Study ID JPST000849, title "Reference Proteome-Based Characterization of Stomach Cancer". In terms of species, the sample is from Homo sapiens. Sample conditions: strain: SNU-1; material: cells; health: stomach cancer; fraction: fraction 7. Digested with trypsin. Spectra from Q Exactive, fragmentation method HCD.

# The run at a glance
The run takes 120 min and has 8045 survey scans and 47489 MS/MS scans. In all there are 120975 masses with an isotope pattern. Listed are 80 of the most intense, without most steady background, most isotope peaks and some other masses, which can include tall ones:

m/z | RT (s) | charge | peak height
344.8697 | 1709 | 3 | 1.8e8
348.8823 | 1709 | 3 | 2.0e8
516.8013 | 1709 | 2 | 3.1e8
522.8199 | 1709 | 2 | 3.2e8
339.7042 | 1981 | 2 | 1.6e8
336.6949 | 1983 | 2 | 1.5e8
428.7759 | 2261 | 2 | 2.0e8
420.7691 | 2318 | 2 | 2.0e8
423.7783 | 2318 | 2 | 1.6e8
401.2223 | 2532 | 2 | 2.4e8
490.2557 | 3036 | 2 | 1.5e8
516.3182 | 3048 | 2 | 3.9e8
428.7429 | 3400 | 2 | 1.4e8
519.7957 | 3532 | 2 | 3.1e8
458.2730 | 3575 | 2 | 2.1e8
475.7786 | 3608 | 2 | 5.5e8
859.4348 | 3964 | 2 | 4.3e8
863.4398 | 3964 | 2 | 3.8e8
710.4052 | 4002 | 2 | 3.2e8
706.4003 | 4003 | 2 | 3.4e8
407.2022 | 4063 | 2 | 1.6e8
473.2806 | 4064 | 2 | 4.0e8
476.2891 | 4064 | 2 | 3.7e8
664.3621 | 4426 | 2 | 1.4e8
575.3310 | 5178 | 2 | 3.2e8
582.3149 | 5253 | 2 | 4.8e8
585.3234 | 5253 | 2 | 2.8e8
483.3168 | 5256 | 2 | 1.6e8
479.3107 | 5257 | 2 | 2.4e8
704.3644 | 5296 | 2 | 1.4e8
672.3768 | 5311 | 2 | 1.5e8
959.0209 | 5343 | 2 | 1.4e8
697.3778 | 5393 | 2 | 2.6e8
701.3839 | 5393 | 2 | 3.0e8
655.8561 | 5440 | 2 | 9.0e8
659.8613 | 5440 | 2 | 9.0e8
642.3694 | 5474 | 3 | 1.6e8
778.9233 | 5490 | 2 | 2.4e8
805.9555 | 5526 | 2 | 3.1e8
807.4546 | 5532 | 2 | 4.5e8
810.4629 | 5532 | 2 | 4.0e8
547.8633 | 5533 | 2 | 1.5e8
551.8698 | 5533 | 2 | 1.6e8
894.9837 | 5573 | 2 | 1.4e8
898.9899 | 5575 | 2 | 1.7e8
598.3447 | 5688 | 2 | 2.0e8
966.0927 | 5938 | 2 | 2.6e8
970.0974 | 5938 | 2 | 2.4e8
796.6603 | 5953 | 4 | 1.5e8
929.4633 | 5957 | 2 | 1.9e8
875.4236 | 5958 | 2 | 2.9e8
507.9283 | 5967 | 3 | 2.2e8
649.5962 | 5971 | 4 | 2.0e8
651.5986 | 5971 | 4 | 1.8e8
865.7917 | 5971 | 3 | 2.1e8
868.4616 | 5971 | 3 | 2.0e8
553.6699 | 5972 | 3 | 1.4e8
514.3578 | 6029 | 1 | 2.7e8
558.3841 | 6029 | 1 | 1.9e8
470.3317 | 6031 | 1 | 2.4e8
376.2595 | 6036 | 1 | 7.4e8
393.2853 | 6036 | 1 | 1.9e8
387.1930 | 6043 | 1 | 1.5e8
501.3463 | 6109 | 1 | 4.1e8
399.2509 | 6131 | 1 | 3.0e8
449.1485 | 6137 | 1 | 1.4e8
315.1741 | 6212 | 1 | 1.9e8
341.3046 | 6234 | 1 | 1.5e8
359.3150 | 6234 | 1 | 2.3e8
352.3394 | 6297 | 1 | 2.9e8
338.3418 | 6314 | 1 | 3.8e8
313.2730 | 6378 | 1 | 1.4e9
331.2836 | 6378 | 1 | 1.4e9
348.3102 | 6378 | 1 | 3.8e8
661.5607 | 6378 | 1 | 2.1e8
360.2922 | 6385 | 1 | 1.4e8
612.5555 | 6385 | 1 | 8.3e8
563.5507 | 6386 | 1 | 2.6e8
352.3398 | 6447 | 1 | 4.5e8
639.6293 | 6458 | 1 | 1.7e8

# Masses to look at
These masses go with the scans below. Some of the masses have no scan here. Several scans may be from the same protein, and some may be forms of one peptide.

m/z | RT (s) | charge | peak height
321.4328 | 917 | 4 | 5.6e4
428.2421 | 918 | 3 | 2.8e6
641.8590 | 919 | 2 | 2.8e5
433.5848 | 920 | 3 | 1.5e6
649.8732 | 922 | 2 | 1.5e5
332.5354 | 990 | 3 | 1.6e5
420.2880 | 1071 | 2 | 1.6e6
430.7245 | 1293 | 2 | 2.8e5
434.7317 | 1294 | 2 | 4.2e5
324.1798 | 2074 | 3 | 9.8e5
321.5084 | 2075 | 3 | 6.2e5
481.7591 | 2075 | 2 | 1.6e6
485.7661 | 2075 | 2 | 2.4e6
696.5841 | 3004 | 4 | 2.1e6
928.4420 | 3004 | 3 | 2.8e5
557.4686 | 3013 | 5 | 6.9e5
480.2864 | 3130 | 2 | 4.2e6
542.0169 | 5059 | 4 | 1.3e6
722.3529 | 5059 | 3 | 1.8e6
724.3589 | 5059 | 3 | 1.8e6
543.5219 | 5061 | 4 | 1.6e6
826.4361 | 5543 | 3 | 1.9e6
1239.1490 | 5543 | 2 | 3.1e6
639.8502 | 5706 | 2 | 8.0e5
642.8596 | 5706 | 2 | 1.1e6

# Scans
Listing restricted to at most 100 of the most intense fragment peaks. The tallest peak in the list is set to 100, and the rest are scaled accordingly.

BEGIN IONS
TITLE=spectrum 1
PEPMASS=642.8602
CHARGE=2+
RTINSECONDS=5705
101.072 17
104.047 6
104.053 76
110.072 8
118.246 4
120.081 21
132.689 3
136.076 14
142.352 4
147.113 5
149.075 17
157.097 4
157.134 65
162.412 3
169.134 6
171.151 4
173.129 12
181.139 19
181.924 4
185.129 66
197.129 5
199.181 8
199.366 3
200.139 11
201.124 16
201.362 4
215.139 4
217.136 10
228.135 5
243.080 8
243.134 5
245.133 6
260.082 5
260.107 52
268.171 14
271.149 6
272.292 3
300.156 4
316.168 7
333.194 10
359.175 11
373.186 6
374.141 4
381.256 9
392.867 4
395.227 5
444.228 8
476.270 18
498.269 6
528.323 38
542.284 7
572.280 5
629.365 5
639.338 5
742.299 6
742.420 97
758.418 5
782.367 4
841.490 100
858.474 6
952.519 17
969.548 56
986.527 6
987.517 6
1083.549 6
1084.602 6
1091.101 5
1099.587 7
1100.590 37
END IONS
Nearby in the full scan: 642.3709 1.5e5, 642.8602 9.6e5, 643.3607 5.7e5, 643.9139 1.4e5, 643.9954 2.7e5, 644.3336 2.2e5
Assignment: ALMQVVDFLSR(+6) 0.99
Protein: NIF3-like protein 1 (NIF3L1, Q9GZT8)
Peak annotations:
| m/z | ion |
|---|---|
| 841.490 | y7+ |
| 742.420 | y6+ |
| 104.053 | imm M |
| 185.129 | b2+ |
| 157.134 | a2+ |
| 969.548 | y8+ |
| 260.107 | int(MQ) |
| 528.323 | y4+ |
| 1100.590 | y9+ |
| 120.081 | imm F |
| 181.139 | y1+ |
| 476.270 | y8-H2O++ |
| 952.519 | y8-NH3+ |
| 101.072 | imm Q |
| 201.124 | int(LS) |
| 268.171 | y2+ |
| 173.129 | int(LS-CO) |
| 200.139 | int(QV-CO) |
| 359.175 | int(MQV) |
| 217.136 | int(LM-CO) |
| 381.256 | y3+ |
| 444.228 | b4+ |
| 542.284 | y9-NH3++ |
| 316.168 | b3+ |
| 245.133 | int(LM) |
| 228.135 | int(QV) |

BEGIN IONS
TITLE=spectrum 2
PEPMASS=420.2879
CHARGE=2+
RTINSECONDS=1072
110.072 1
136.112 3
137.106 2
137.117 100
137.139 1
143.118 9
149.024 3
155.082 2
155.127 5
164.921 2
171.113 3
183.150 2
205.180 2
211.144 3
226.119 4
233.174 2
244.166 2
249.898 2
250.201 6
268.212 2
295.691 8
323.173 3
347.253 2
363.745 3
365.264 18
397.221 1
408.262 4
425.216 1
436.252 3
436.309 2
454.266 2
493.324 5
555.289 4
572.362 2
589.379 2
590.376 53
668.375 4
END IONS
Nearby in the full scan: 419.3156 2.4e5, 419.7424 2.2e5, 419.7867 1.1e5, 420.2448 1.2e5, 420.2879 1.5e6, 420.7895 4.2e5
Assignment: K(+8)IPGAIPK(+8) 0.45
Peak annotations:
| m/z | ion |
|---|---|
| 137.117 | y1-H2O+ |
| 590.376 | y6+ |
| 365.264 | y3+ |
| 295.691 | y6++ |
| 250.201 | b2+ |
| 155.127 | y1+ |
| 493.324 | y5+ |
| 226.119 | int(PGA) |
| 347.253 | b3+ |
| 233.174 | b2-NH3+ |

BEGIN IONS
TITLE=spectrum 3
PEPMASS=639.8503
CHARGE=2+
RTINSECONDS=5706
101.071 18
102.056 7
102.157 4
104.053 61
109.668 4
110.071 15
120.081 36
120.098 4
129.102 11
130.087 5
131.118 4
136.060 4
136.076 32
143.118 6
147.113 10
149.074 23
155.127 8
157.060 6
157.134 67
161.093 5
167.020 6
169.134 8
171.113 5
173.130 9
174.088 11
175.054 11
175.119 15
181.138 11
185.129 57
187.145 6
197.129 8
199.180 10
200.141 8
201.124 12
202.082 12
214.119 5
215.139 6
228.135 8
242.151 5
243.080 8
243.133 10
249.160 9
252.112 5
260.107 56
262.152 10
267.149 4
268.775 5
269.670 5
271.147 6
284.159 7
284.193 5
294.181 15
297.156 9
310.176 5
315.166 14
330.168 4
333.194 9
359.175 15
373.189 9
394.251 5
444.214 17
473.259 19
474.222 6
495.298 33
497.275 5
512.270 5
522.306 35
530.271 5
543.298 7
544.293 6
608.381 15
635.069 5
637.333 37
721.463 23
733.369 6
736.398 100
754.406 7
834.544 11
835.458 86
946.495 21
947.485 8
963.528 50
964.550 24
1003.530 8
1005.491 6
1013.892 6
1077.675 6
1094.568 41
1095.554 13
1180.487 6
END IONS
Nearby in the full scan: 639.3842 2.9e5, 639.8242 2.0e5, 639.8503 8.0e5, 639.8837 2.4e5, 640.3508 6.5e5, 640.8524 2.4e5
Compared with scan 1, this peptide measures about 6.02 Da lighter. The peaks in common include that scan's b2+. Moved by the same mass: scan 1's y1+ to 175.119, y2+ to 262.152, y4+ to 522.306, y6+ to 736.398, y8+ to 963.528.
Assignment: ALMQVVDFLSR 0.99
Protein: NIF3-like protein 1 (NIF3L1, Q9GZT8)
Peak annotations:
| m/z | ion |
|---|---|
| 736.398 | y6+ |
| 157.134 | a2+ |
| 104.053 | imm M |
| 185.129 | b2+ |
| 260.107 | int(MQ) |
| 963.528 | y8+ |
| 1094.568 | y9+ |
| 637.333 | y5+ |
| 120.081 | imm F |
| 522.306 | y4+ |
| 946.495 | y8-NH3+ |
| 473.259 | y8-H2O++ |
| 101.071 | imm Q |
| 175.119 | y1+ |
| 359.175 | int(MQV) |
| 201.124 | int(LS) |
| 262.152 | y2+ |
| 373.189 | int(LMQ) |
| 173.130 | int(LS-CO) |
| 228.135 | int(QV) |
| 200.141 | int(QV-CO) |
| 543.298 | b5+ |

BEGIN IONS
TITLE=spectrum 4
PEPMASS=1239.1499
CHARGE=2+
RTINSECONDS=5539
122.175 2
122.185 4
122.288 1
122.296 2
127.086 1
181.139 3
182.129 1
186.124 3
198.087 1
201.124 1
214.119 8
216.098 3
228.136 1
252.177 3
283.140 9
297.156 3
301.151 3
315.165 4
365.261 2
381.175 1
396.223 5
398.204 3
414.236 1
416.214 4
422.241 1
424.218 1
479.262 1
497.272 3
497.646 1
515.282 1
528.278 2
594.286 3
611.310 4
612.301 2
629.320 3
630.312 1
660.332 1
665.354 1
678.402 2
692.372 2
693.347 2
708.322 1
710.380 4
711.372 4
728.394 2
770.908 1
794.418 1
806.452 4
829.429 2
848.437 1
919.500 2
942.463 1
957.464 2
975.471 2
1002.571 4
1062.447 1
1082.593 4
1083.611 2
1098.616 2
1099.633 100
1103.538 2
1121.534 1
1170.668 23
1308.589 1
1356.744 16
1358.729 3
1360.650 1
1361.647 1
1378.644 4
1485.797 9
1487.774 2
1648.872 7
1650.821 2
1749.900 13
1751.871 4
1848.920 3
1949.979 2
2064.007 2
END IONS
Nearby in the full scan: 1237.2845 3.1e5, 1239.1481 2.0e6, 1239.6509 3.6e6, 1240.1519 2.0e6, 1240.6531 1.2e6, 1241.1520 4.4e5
Assignment: NVSINTVTYEWAPPVQNQALAR(+6) 0.99
Protein: Testin (TES, Q9UGI8)
Peak annotations:
| m/z | ion |
|---|---|
| 1099.633 | y10+ |
| 1170.668 | y11+ |
| 1356.744 | y12+ |
| 1749.900 | y15+ |
| 1485.797 | y13+ |
| 283.140 | b3-H2O+ |
| 214.119 | b2+ |
| 1648.872 | y14+ |
| 396.223 | b4-H2O+ |
| 1002.571 | y9+ |
| 1082.593 | y10-NH3+ |
| 711.372 | b7-NH3+ |
| 611.310 | b6-H2O+ |
| 1378.644 | b12+ |
| 710.380 | b7-H2O+ |
| 806.452 | y7+ |
| 315.165 | int(SIN) |
| 416.214 | int(SINT) |
| 629.320 | b6+ |
| 186.124 | a2+ |
| 181.139 | y1+ |
| 216.098 | int(NT) |
| 252.177 | y2+ |
| 297.156 | int(SIN-H2O) |
| 301.151 | b3+ |
| 678.402 | y6+ |
| 612.301 | b6-NH3+ |
| 728.394 | b7+ |
| 829.429 | b8+ |
| 365.261 | y3+ |
| 975.471 | b9-NH3+ |
| 528.278 | b5+ |
| 1103.538 | b10-H2O+ |
| 1121.534 | b10+ |
| 201.124 | int(SI) |
| 1361.647 | b12-NH3+ |
| 198.087 | int(NT-H2O) |
| 422.241 | int(PPVQ) |
| 1360.650 | b12-H2O+ |
| 414.236 | b4+ |
| 228.136 | int(IN) |

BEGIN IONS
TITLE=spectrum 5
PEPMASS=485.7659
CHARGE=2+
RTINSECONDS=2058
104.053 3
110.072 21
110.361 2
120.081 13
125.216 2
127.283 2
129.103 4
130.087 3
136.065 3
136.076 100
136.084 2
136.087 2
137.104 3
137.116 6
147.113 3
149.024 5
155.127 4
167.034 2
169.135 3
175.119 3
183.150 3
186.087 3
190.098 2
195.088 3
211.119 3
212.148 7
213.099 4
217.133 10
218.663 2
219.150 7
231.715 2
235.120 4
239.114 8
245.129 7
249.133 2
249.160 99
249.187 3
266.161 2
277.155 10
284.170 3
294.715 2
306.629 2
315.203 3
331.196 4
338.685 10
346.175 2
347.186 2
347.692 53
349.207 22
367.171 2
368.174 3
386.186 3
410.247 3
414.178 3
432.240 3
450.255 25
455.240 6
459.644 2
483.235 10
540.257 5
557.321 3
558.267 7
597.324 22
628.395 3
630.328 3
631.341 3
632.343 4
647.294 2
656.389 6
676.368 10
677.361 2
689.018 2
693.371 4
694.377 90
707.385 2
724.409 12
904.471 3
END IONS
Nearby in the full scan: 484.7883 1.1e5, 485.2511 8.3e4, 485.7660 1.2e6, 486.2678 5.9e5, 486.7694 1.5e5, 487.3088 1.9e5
Assignment: YIPFTHGK(+8) 0.99
Protein: Protein RER1 (RER1, O15258)
Peak annotations:
| m/z | ion |
|---|---|
| 136.076 | imm Y |
| 249.160 | a2+ |
| 694.377 | y6+ |
| 347.692 | y6++ |
| 450.255 | y4+ |
| 349.207 | y3+ |
| 597.324 | y5+ |
| 110.072 | imm H |
| 120.081 | imm F |
| 483.235 | int(PFTH) |
| 338.685 | y6-H2O++ |
| 277.155 | b2+ |
| 676.368 | y6-H2O+ |
| 217.133 | int(PF-CO) |
| 239.114 | int(TH) |
| 212.148 | y2+ |
| 245.129 | int(PF) |
| 137.116 | y1-H2O+ |
| 540.257 | int(PFTHG) |
| 155.127 | y1+ |
| 331.196 | y3-H2O+ |
| 195.088 | int(HG) |
| 432.240 | y4-H2O+ |
| 211.119 | int(TH-CO) |
| 346.175 | int(PFT) |

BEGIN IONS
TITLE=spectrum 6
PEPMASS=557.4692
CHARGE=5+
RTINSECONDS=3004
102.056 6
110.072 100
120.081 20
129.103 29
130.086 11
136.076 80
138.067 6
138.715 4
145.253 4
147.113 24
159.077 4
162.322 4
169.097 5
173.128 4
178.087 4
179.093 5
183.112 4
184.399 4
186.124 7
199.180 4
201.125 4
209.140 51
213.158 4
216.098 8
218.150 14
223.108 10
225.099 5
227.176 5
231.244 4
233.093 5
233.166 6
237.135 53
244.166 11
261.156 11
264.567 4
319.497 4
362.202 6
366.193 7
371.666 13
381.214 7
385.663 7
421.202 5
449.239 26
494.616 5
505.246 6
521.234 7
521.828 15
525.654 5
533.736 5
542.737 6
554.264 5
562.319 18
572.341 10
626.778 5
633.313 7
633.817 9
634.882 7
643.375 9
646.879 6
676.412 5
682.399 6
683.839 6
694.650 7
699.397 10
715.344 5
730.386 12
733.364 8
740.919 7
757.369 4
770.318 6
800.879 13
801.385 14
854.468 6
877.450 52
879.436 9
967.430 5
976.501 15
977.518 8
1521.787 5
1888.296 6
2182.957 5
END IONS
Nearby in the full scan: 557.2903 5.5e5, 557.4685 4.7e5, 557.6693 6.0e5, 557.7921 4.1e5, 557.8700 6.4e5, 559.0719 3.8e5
Assignment: YSAHSSHVTNVSFTHNDSHLISTGGK 0.90
Protein: Echinoderm microtubule-associated protein-like 4 (EML4, Q9HC35)
Peak annotations:
| m/z | ion |
|---|---|
| 110.072 | imm H |
| 136.076 | imm Y |
| 237.135 | int(HV) |
| 209.140 | int(HV-CO) |
| 129.103 | y1-H2O+ |
| 449.239 | y5+ |
| 147.113 | y1+ |
| 120.081 | imm F |
| 562.319 | y6+ |
| 801.385 | y15++ M+1 |
| 800.879 | y15++ |
| 261.156 | y3+ |
| 130.086 | y1-NH3+ |
| 223.108 | a2+ |
| 633.817 | y12++ M+1 |
| 216.098 | int(TN) |
| 385.663 | b7++ |
| 186.124 | y2-H2O+ |
| 633.313 | y12++ |
| 362.202 | y4+ |
| 505.246 | y14+++ |
| 770.318 | b7+ |
| 683.839 | y13++ |
| 542.737 | b10++ |
| 225.099 | int(HS) |
| 533.736 | b10-H2O++ |
| 626.778 | b12-H2O++ |
| 233.093 | b2-H2O+ |
| 227.176 | int(LI) |
| 757.369 | y14++ |
| 199.180 | int(LI-CO) |
| 183.112 | int(VT-H2O) |
| 201.125 | int(VT) |
| 173.128 | int(VT-CO) |
| 159.077 | int(SA) |

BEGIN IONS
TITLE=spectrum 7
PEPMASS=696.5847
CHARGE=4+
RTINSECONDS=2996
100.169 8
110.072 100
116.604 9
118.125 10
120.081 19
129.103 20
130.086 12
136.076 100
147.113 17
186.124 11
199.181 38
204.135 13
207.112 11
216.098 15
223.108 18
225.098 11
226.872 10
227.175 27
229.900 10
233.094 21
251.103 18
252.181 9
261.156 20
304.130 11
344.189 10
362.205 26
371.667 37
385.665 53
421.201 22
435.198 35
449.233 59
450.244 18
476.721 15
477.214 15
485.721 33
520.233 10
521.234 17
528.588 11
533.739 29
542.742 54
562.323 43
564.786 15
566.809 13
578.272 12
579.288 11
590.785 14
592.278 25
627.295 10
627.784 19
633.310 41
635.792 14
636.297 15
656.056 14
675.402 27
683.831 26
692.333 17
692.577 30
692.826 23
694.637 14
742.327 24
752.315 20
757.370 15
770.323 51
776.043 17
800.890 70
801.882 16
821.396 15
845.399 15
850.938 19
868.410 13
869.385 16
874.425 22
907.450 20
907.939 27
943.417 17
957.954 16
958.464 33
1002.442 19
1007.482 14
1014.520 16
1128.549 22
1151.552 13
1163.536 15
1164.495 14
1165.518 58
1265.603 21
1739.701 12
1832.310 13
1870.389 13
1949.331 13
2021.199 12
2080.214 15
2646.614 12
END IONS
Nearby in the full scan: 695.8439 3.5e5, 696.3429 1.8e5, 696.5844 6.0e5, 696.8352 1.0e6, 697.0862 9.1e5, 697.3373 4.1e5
Same neutral mass as scan 6, in a different charge state and at about the same time. Shared peaks include scan 6's y3+, y4+, y5+, y6+, y12++, y13++, y14++ and y15++.
Assignment: YSAHSSHVTNVSFTHNDSHLISTGGK 0.99
Protein: Echinoderm microtubule-associated protein-like 4 (EML4, Q9HC35)
Peak annotations:
| m/z | ion |
|---|---|
| 110.072 | imm H |
| 136.076 | imm Y |
| 800.890 | y15++ |
| 449.233 | y5+ |
| 1165.518 | b11-H2O+ |
| 542.742 | b10++ |
| 385.665 | b7++ |
| 770.323 | b7+ |
| 562.323 | y6+ |
| 633.310 | y12++ |
| 199.181 | int(LI-CO) |
| 435.198 | b8++ |
| 958.464 | y18++ M+1 |
| 485.721 | b9++ |
| 533.739 | b10-H2O++ |
| 675.402 | y7+ |
| 227.175 | int(LI) |
| 683.831 | y13++ |
| 362.205 | y4+ |
| 592.278 | b11++ |
| 742.327 | a7+ |
| 1128.549 | y11+ |
| 1265.603 | y12+ |
| 233.094 | b2-H2O+ |
| 752.315 | b7-H2O+ |
| 261.156 | y3+ |
| 129.103 | y1-H2O+ |
| 907.450 | y17++ |
| 120.081 | imm F |
| 223.108 | a2+ |
| 450.244 | y9++ |
| 251.103 | b2+ |
| 147.113 | y1+ |
| 692.333 | p-NH3++++ |
| 869.385 | b8+ |
| 957.954 | y18++ |
| 1014.520 | y10+ |
| 636.297 | b12++ M+1 |
| 216.098 | int(TN) |
| 821.396 | y23+++ |
| 564.786 | y11++ |
| 476.721 | b9-H2O++ |
| 757.370 | y14++ |
| 635.792 | b12++ |
| 204.135 | y2+ |
| 130.086 | y1-NH3+ |
| 186.124 | y2-H2O+ |
| 304.130 | b3-H2O+ |
| 225.098 | int(HS) |
| 344.189 | y4-H2O+ |

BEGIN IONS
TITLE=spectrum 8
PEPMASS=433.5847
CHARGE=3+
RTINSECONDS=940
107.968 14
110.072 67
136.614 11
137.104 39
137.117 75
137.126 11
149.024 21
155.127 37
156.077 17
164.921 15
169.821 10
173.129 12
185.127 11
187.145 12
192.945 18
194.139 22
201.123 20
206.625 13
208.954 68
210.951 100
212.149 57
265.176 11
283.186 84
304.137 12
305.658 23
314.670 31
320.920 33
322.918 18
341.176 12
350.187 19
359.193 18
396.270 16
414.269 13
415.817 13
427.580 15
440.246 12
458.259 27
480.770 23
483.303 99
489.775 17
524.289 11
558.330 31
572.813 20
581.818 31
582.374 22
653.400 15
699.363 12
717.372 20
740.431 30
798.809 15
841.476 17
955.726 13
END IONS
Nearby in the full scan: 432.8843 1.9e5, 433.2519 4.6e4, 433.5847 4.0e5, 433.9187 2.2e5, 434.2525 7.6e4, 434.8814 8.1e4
Assignment: K(+8)PSHTSAVSIAGK(+8) 0.99
Protein: Echinoderm microtubule-associated protein-like 4 (EML4, Q9HC35)
Peak annotations:
| m/z | ion |
|---|---|
| 483.303 | y5+ |
| 283.186 | y3+ |
| 137.117 | y1-H2O+ |
| 110.072 | imm H |
| 212.149 | y2+ |
| 155.127 | y1+ |
| 314.670 | b6-H2O++ |
| 581.818 | y12++ |
| 740.431 | y8+ |
| 458.259 | b4+ |
| 480.770 | y10-H2O++ |
| 194.139 | y2-H2O+ |
| 582.374 | y6+ |
| 572.813 | b12++ |
| 717.372 | b7+ |
| 201.123 | int(SI) |
| 350.187 | b7-H2O++ |
| 359.193 | b7++ |
| 841.476 | y9+ |
| 489.775 | y10++ |
| 396.270 | y4+ |
| 427.580 | p-H2O+++ |
| 653.400 | y7+ |
| 173.129 | int(SI-CO) |
| 440.246 | b4-H2O+ |
| 699.363 | b7-H2O+ |
| 524.289 | y11-H2O++ |
| 185.127 | int(IA) |
| 265.176 | y3-H2O+ |

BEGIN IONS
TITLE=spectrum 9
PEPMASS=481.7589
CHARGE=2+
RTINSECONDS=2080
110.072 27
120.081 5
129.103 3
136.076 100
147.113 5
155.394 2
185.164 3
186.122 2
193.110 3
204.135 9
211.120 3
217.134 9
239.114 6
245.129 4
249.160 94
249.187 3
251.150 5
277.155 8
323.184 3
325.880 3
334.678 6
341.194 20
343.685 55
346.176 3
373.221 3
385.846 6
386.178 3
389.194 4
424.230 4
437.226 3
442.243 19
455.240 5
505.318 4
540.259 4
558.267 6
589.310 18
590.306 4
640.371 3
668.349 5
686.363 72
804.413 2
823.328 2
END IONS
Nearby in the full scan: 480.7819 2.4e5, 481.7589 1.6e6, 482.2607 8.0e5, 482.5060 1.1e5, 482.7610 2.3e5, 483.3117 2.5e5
Compared with scan 5, the neutral mass is about 8.01 Da lighter. Shared peaks include scan 5's b2+. Shifted by that mass: that scan's y1+ to 147.113, y2+ to 204.135, y3+ to 341.194, y4+ to 442.243, y5+ to 589.310.
Assignment: YIPFTHGK 0.99
Protein: Protein RER1 (RER1, O15258)
Peak annotations:
| m/z | ion |
|---|---|
| 136.076 | imm Y |
| 249.160 | a2+ |
| 686.363 | y6+ |
| 343.685 | y6++ |
| 110.072 | imm H |
| 341.194 | y3+ |
| 442.243 | y4+ |
| 589.310 | y5+ |
| 217.134 | int(PF-CO) |
| 204.135 | y2+ |
| 277.155 | b2+ |
| 334.678 | y6-H2O++ |
| 239.114 | int(TH) |
| 668.349 | y6-H2O+ |
| 147.113 | y1+ |
| 120.081 | imm F |
| 540.259 | int(PFTHG) |
| 245.129 | int(PF) |
| 424.230 | y4-H2O+ |
| 323.184 | y3-H2O+ |
| 129.103 | y1-H2O+ |
| 346.176 | int(PFT) |
| 211.120 | int(TH-CO) |
| 186.122 | y2-H2O+ |

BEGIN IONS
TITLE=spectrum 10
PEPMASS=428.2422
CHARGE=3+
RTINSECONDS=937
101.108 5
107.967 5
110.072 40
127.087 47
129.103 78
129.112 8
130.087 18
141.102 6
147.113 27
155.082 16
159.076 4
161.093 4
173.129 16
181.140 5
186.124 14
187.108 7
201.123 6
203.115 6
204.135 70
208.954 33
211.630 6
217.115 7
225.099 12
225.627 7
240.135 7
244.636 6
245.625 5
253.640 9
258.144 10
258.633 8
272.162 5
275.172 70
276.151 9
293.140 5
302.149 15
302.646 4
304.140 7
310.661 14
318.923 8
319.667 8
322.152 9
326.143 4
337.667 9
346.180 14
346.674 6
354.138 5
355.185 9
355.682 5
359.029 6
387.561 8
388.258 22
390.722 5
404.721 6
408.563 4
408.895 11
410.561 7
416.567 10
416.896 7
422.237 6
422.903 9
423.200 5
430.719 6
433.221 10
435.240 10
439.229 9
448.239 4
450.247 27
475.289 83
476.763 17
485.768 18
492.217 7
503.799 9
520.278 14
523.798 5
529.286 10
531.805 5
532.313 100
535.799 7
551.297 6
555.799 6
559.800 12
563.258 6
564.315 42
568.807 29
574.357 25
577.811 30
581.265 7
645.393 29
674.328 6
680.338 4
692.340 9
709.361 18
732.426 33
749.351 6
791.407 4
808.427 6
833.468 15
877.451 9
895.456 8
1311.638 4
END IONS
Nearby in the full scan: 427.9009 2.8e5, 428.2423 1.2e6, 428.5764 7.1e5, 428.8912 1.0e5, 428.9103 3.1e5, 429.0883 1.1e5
Assignment: KPSHTSAVSIAGK 0.99
Protein: Echinoderm microtubule-associated protein-like 4 (EML4, Q9HC35)
Peak annotations:
| m/z | ion |
|---|---|
| 475.289 | y5+ |
| 129.103 | y1-H2O+ |
| 204.135 | y2+ |
| 275.172 | y3+ |
| 110.072 | imm H |
| 732.426 | y8+ |
| 577.811 | y12++ |
| 568.807 | b12++ |
| 645.393 | y7+ |
| 450.247 | b4+ |
| 147.113 | y1+ |
| 574.357 | y6+ |
| 388.258 | y4+ |
| 485.768 | y10++ |
| 709.361 | b7+ |
| 130.087 | y1-NH3+ |
| 476.763 | y10-H2O++ |
| 173.129 | int(SI-CO) |
| 833.468 | y9+ |
| 186.124 | y2-H2O+ |
| 310.661 | b6-H2O++ |
| 520.278 | y11-H2O++ |
| 346.180 | b7-H2O++ |
| 225.099 | int(SH) |
| 559.800 | b12-H2O++ |
| 433.221 | b4-NH3+ |
| 529.286 | y11++ |
| 258.144 | y3-NH3+ |
| 276.151 | b5++ |
| 322.152 | int(PSH) |
| 877.451 | b9-H2O+ |
| 355.185 | b7++ |
| 692.340 | b7-NH3+ |
| 439.229 | b9-H2O++ |
| 895.456 | b9+ |
| 319.667 | b6++ |
| 217.115 | b4-NH3++ |
| 304.140 | int(PSH-H2O) |
| 581.265 | int(PSHTSA) |
| 225.627 | b4++ |
| 187.108 | y2-NH3+ |
| 201.123 | int(SI) |
| 808.427 | b8+ |
| 422.237 | p-H2O+++ |
| 346.674 | b7-NH3++ |
| 404.721 | b8++ |
| 551.297 | b5+ |
| 423.200 | int(PSHT) |
| 272.162 | int(SIA) |
| 101.108 | a1+ |
| 448.239 | b9++ |
| 791.407 | b8-NH3+ |
| 159.076 | int(SA) |

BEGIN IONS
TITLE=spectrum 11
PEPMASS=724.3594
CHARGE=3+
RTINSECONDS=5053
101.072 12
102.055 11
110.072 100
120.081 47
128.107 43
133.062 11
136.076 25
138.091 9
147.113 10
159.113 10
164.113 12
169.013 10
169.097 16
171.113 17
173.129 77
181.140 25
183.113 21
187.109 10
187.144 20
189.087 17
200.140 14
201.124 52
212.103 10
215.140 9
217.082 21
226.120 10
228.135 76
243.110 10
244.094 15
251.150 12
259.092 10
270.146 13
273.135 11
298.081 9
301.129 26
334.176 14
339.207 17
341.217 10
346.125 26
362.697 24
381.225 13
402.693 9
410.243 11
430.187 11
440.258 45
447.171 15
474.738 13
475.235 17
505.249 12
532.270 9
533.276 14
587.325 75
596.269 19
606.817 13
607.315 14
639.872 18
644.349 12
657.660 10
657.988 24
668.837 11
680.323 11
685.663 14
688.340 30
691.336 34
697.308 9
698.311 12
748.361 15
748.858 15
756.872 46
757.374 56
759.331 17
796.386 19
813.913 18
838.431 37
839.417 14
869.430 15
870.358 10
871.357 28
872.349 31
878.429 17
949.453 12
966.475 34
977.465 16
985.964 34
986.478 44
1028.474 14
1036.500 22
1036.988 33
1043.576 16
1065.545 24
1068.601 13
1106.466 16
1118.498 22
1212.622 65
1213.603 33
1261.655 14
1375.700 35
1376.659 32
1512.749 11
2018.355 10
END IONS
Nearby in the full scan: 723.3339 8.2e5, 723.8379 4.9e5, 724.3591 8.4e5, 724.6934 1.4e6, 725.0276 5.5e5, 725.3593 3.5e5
Assignment: VTSEELHYFVQNHFTSAR(+6) 0.99
Protein: Cytochrome b-c1 complex subunit 2, mitochondrial (UQCRC2, P22695)
Peak annotations:
| m/z | ion |
|---|---|
| 110.072 | imm H |
| 173.129 | a2+ |
| 228.135 | int(VQ) |
| 587.325 | y5+ |
| 1212.622 | y10+ |
| 757.374 | y12++ M+1 |
| 201.124 | b2+ |
| 120.081 | imm F |
| 756.872 | y12++ |
| 440.258 | y4+ |
| 838.431 | y7+ |
| 1375.700 | y11+ |
| 691.336 | y17+++ |
| 985.964 | y16++ |
| 966.475 | y8+ |
| 688.340 | y11++ |
| 346.125 | int(SEE) |
| 301.129 | int(HY) |
| 136.076 | imm Y |
| 181.140 | y1+ |
| 1065.545 | y9+ |
| 362.697 | y6++ |
| 1036.500 | y17++ |
| 217.082 | int(SE) |
| 183.113 | b2-H2O+ |
| 796.386 | b7+ |
| 339.207 | y3+ |
| 189.087 | int(TS) |
| 475.235 | y8-NH3++ |
| 977.465 | y16-NH3++ |
| 869.430 | y14-NH3++ |
| 748.858 | y12-NH3++ M+1 |
| 447.171 | int(TSEE) |
| 748.361 | y12-NH3++ |
| 607.315 | y10++ M+1 |
| 200.140 | int(VQ-CO) |
| 533.276 | y9++ |
| 474.738 | y8-H2O++ |
| 270.146 | b3-H2O+ |
| 606.817 | y10++ |
| 251.150 | int(LH) |
| 101.072 | imm Q |
| 164.113 | y1-NH3+ |
| 949.453 | y8-NH3+ |
| 1512.749 | y12+ |
| 102.055 | imm E |
| 273.135 | int(HY-CO) |
| 259.092 | int(EE) |
| 243.110 | int(QN) |

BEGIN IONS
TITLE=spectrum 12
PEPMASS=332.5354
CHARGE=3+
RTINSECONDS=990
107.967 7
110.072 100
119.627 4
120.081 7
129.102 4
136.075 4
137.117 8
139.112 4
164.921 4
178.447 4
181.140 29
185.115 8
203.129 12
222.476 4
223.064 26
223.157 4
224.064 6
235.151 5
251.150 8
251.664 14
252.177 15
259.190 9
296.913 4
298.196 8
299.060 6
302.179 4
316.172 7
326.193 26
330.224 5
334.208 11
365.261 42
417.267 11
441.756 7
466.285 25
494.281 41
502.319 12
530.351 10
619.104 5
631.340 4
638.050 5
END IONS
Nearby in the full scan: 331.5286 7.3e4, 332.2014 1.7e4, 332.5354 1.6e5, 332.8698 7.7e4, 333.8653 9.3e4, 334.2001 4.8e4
Assignment: R(+6)YPAHLAR(+6) 0.98
Protein: dCTP pyrophosphatase 1 (DCTPP1, Q9H773)
Peak annotations:
| m/z | ion |
|---|---|
| 110.072 | imm H |
| 365.261 | y3+ |
| 494.281 | b4+ |
| 181.140 | y1+ |
| 326.193 | b2+ |
| 466.285 | a4+ |
| 252.177 | y2+ |
| 251.664 | y4++ |
| 502.319 | y4+ |
| 298.196 | a2+ |
| 251.150 | int(HL) |
| 316.172 | b5++ |
| 235.151 | y2-NH3+ |
| 223.157 | int(HL-CO) |
| 136.075 | imm Y |
| 631.340 | b5+ |

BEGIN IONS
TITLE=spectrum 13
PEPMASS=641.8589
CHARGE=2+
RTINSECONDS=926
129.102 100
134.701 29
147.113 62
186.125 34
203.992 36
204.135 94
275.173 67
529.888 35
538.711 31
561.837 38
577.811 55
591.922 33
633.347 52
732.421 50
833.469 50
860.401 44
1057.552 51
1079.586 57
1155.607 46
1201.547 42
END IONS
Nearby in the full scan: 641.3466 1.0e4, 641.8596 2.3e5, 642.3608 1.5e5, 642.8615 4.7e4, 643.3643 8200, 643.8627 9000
The same neutral mass as scan 10, at another charge and at about the same time. Shared peaks include that scan's y1+, y2+, y3+, y8+, y9+ and y12++.
Assignment: KPSHTSAVSIAGK 0.99
Protein: Echinoderm microtubule-associated protein-like 4 (EML4, Q9HC35)
Peak annotations:
| m/z | ion |
|---|---|
| 129.102 | y1-H2O+ |
| 204.135 | y2+ |
| 275.173 | y3+ |
| 147.113 | y1+ |
| 1079.586 | b11+ |
| 577.811 | y12++ |
| 633.347 | p-NH3++ |
| 1057.552 | y11+ |
| 732.421 | y8+ |
| 833.469 | y9+ |
| 186.125 | y2-H2O+ |

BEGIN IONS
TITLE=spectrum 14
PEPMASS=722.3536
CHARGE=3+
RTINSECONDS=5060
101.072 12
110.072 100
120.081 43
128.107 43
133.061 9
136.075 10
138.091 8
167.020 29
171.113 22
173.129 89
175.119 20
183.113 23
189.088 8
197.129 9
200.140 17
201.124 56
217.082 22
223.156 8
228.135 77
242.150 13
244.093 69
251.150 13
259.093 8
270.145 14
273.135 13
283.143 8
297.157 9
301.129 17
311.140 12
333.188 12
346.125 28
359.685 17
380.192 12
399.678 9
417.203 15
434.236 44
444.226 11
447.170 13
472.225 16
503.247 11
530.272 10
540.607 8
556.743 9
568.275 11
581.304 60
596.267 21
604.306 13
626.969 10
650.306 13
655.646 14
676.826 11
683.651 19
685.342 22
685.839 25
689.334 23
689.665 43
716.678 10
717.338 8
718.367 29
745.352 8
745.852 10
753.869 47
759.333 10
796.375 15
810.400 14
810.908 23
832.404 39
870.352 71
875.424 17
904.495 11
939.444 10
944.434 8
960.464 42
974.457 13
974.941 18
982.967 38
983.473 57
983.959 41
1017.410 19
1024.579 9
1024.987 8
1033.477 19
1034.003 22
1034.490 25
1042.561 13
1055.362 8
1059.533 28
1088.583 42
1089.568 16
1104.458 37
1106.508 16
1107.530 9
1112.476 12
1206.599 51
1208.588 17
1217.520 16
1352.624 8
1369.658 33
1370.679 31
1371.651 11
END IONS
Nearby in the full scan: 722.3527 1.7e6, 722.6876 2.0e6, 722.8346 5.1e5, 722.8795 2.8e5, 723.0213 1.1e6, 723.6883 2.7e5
Relative to scan 11, this peptide measures about 6.02 Da lighter. Shared peaks include scan 11's b2+ and b7+. Shifted by that mass, divided by the ion's charge: that scan's y1+ to 175.119, y3+ to 333.188, y4+ to 434.236, y5+ to 581.304, y6++ to 359.685.
Assignment: VTSEELHYFVQNHFTSAR 0.99
Protein: Cytochrome b-c1 complex subunit 2, mitochondrial (UQCRC2, P22695)
Peak annotations:
| m/z | ion |
|---|---|
| 110.072 | imm H |
| 173.129 | a2+ |
| 228.135 | int(VQ) |
| 581.304 | y5+ |
| 983.473 | y16++ M+1 |
| 201.124 | b2+ |
| 1206.599 | y10+ |
| 753.869 | y12++ |
| 434.236 | y4+ |
| 120.081 | imm F |
| 689.665 | y17+++ M+1 |
| 960.464 | y8+ |
| 832.404 | y7+ |
| 982.967 | y16++ |
| 1369.658 | y11+ |
| 718.367 | y6+ |
| 346.125 | int(SEE) |
| 1059.533 | y9+ |
| 685.839 | y11++ M+1 |
| 183.113 | b2-H2O+ |
| 810.908 | y13++ M+1 |
| 689.334 | y17+++ |
| 685.342 | y11++ |
| 217.082 | int(SE) |
| 175.119 | y1+ |
| 1033.477 | y17++ |
| 301.129 | int(HY) |
| 200.140 | int(VQ-CO) |
| 359.685 | y6++ |
| 472.225 | y8-NH3++ |
| 1106.508 | b9+ |
| 796.375 | b7+ |
| 417.203 | b4+ |
| 270.145 | b3-H2O+ |
| 655.646 | y16+++ |
| 810.400 | y13++ |
| 273.135 | int(HY-CO) |
| 974.457 | y16-NH3++ |
| 447.170 | int(TSEE) |
| 251.150 | int(LH) |
| 380.192 | int(ELH) |
| 311.140 | int(YF) |
| 333.188 | y3+ |
| 101.072 | imm Q |
| 676.826 | y11-NH3++ |
| 939.444 | y15++ |
| 745.852 | y12-NH3++ M+1 |
| 136.075 | imm Y |
| 530.272 | y9++ |
| 716.678 | p-NH3+++ |
| 223.156 | int(LH-CO) |
| 189.088 | int(TS) |
| 259.093 | int(EE) |
| 283.143 | int(YF-CO) |
| 745.352 | y12-NH3++ |
| 1024.987 | y17-NH3++ |
| 1352.624 | y11-NH3+ |

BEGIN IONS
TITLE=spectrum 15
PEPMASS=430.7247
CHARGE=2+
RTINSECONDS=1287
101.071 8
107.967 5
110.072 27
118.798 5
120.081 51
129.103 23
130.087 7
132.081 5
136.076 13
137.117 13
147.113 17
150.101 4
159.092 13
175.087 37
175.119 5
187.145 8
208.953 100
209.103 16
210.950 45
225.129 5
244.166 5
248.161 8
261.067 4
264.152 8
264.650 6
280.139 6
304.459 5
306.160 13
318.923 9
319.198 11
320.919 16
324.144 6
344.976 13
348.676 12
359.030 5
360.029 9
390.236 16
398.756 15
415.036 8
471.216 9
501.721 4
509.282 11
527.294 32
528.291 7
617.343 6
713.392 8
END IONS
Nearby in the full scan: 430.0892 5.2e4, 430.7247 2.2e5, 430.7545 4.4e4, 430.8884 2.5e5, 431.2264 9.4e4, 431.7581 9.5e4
Assignment: FWHAATK 0.98
Protein: Protein RER1 (RER1, O15258)
Peak annotations:
| m/z | ion |
|---|---|
| 120.081 | imm F |
| 527.294 | y5+ |
| 110.072 | imm H |
| 129.103 | y1-H2O+ |
| 147.113 | y1+ |
| 390.236 | y4+ |
| 306.160 | a2+ |
| 159.092 | imm W |
| 348.676 | y6-NH3++ |
| 509.282 | y5-H2O+ |
| 319.198 | y3+ |
| 471.216 | b3+ |
| 248.161 | y2+ |
| 264.152 | y5++ |
| 130.087 | y1-NH3+ |
| 280.139 | int(HAA) |

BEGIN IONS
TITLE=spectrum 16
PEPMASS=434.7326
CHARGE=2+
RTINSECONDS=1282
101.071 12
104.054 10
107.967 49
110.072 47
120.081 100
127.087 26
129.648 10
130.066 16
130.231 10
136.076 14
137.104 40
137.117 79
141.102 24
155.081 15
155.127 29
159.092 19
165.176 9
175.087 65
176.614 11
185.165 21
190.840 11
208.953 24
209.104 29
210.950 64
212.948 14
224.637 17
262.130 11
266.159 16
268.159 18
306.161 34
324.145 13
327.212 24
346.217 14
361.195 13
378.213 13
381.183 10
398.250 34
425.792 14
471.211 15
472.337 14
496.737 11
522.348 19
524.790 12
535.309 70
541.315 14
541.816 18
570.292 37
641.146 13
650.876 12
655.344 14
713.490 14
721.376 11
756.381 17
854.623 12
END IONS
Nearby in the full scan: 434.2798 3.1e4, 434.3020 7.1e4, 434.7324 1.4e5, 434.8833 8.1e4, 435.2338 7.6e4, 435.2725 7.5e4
Relative to scan 15, the neutral mass is about 8.02 Da heavier. The peaks in common include scan 15's b3+. Moved by the same mass, divided by the ion's charge: scan 15's y1+ to 155.127, y3+ to 327.212, y4+ to 398.250, y5+ to 535.309, y5++ to 268.159.
Assignment: FWHAATK(+8) 0.98
Protein: Protein RER1 (RER1, O15258)
Peak annotations:
| m/z | ion |
|---|---|
| 120.081 | imm F |
| 137.117 | y1-H2O+ |
| 535.309 | y5+ |
| 110.072 | imm H |
| 306.161 | a2+ |
| 398.250 | y4+ |
| 155.127 | y1+ |
| 327.212 | y3+ |
| 159.092 | imm W |
| 268.159 | y5++ |
| 471.211 | b3+ |
| 361.195 | y6++ |
| 721.376 | y6+ |

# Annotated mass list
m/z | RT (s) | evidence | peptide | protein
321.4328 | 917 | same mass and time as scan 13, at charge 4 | KPSHTSAVSIAGK | EML4
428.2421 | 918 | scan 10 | KPSHTSAVSIAGK | EML4
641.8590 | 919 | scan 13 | KPSHTSAVSIAGK | EML4
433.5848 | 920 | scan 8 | K(+8)PSHTSAVSIAGK(+8) | EML4
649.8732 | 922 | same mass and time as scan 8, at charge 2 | K(+8)PSHTSAVSIAGK(+8) | EML4
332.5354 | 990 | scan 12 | R(+6)YPAHLAR(+6) | DCTPP1
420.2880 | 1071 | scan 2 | K(+8)IPGAIPK(+8) (only a guess) | -
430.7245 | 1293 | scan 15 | FWHAATK | RER1
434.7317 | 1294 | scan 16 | FWHAATK(+8) | RER1
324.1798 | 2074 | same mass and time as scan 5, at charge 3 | YIPFTHGK(+8) | RER1
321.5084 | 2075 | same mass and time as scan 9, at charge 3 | YIPFTHGK | RER1
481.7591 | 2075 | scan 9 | YIPFTHGK | RER1
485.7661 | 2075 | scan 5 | YIPFTHGK(+8) | RER1
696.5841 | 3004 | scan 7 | YSAHSSHVTNVSFTHNDSHLISTGGK | EML4
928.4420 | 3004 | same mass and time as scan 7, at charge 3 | YSAHSSHVTNVSFTHNDSHLISTGGK | EML4
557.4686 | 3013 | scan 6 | YSAHSSHVTNVSFTHNDSHLISTGGK | EML4
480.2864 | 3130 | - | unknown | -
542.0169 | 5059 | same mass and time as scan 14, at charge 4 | VTSEELHYFVQNHFTSAR | UQCRC2
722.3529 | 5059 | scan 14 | VTSEELHYFVQNHFTSAR | UQCRC2
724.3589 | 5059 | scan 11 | VTSEELHYFVQNHFTSAR(+6) | UQCRC2
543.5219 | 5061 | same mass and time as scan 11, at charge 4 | VTSEELHYFVQNHFTSAR(+6) | UQCRC2
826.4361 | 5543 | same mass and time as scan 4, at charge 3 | NVSINTVTYEWAPPVQNQALAR(+6) | TES
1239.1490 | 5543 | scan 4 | NVSINTVTYEWAPPVQNQALAR(+6) | TES
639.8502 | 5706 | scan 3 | ALMQVVDFLSR | NIF3L1
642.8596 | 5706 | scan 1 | ALMQVVDFLSR(+6) | NIF3L1

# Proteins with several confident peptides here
- Scans 5, 9, 15 and 16: 2 peptides of Protein RER1 (RER1, O15258). These scans cover residues 121-127 and 174-181 of its 196 residues.
- Scans 6, 7, 8, 10 and 13: 2 peptides of Echinoderm microtubule-associated protein-like 4 (EML4, Q9HC35). These scans cover residues 92-104 and 830-855 of its 981 residues.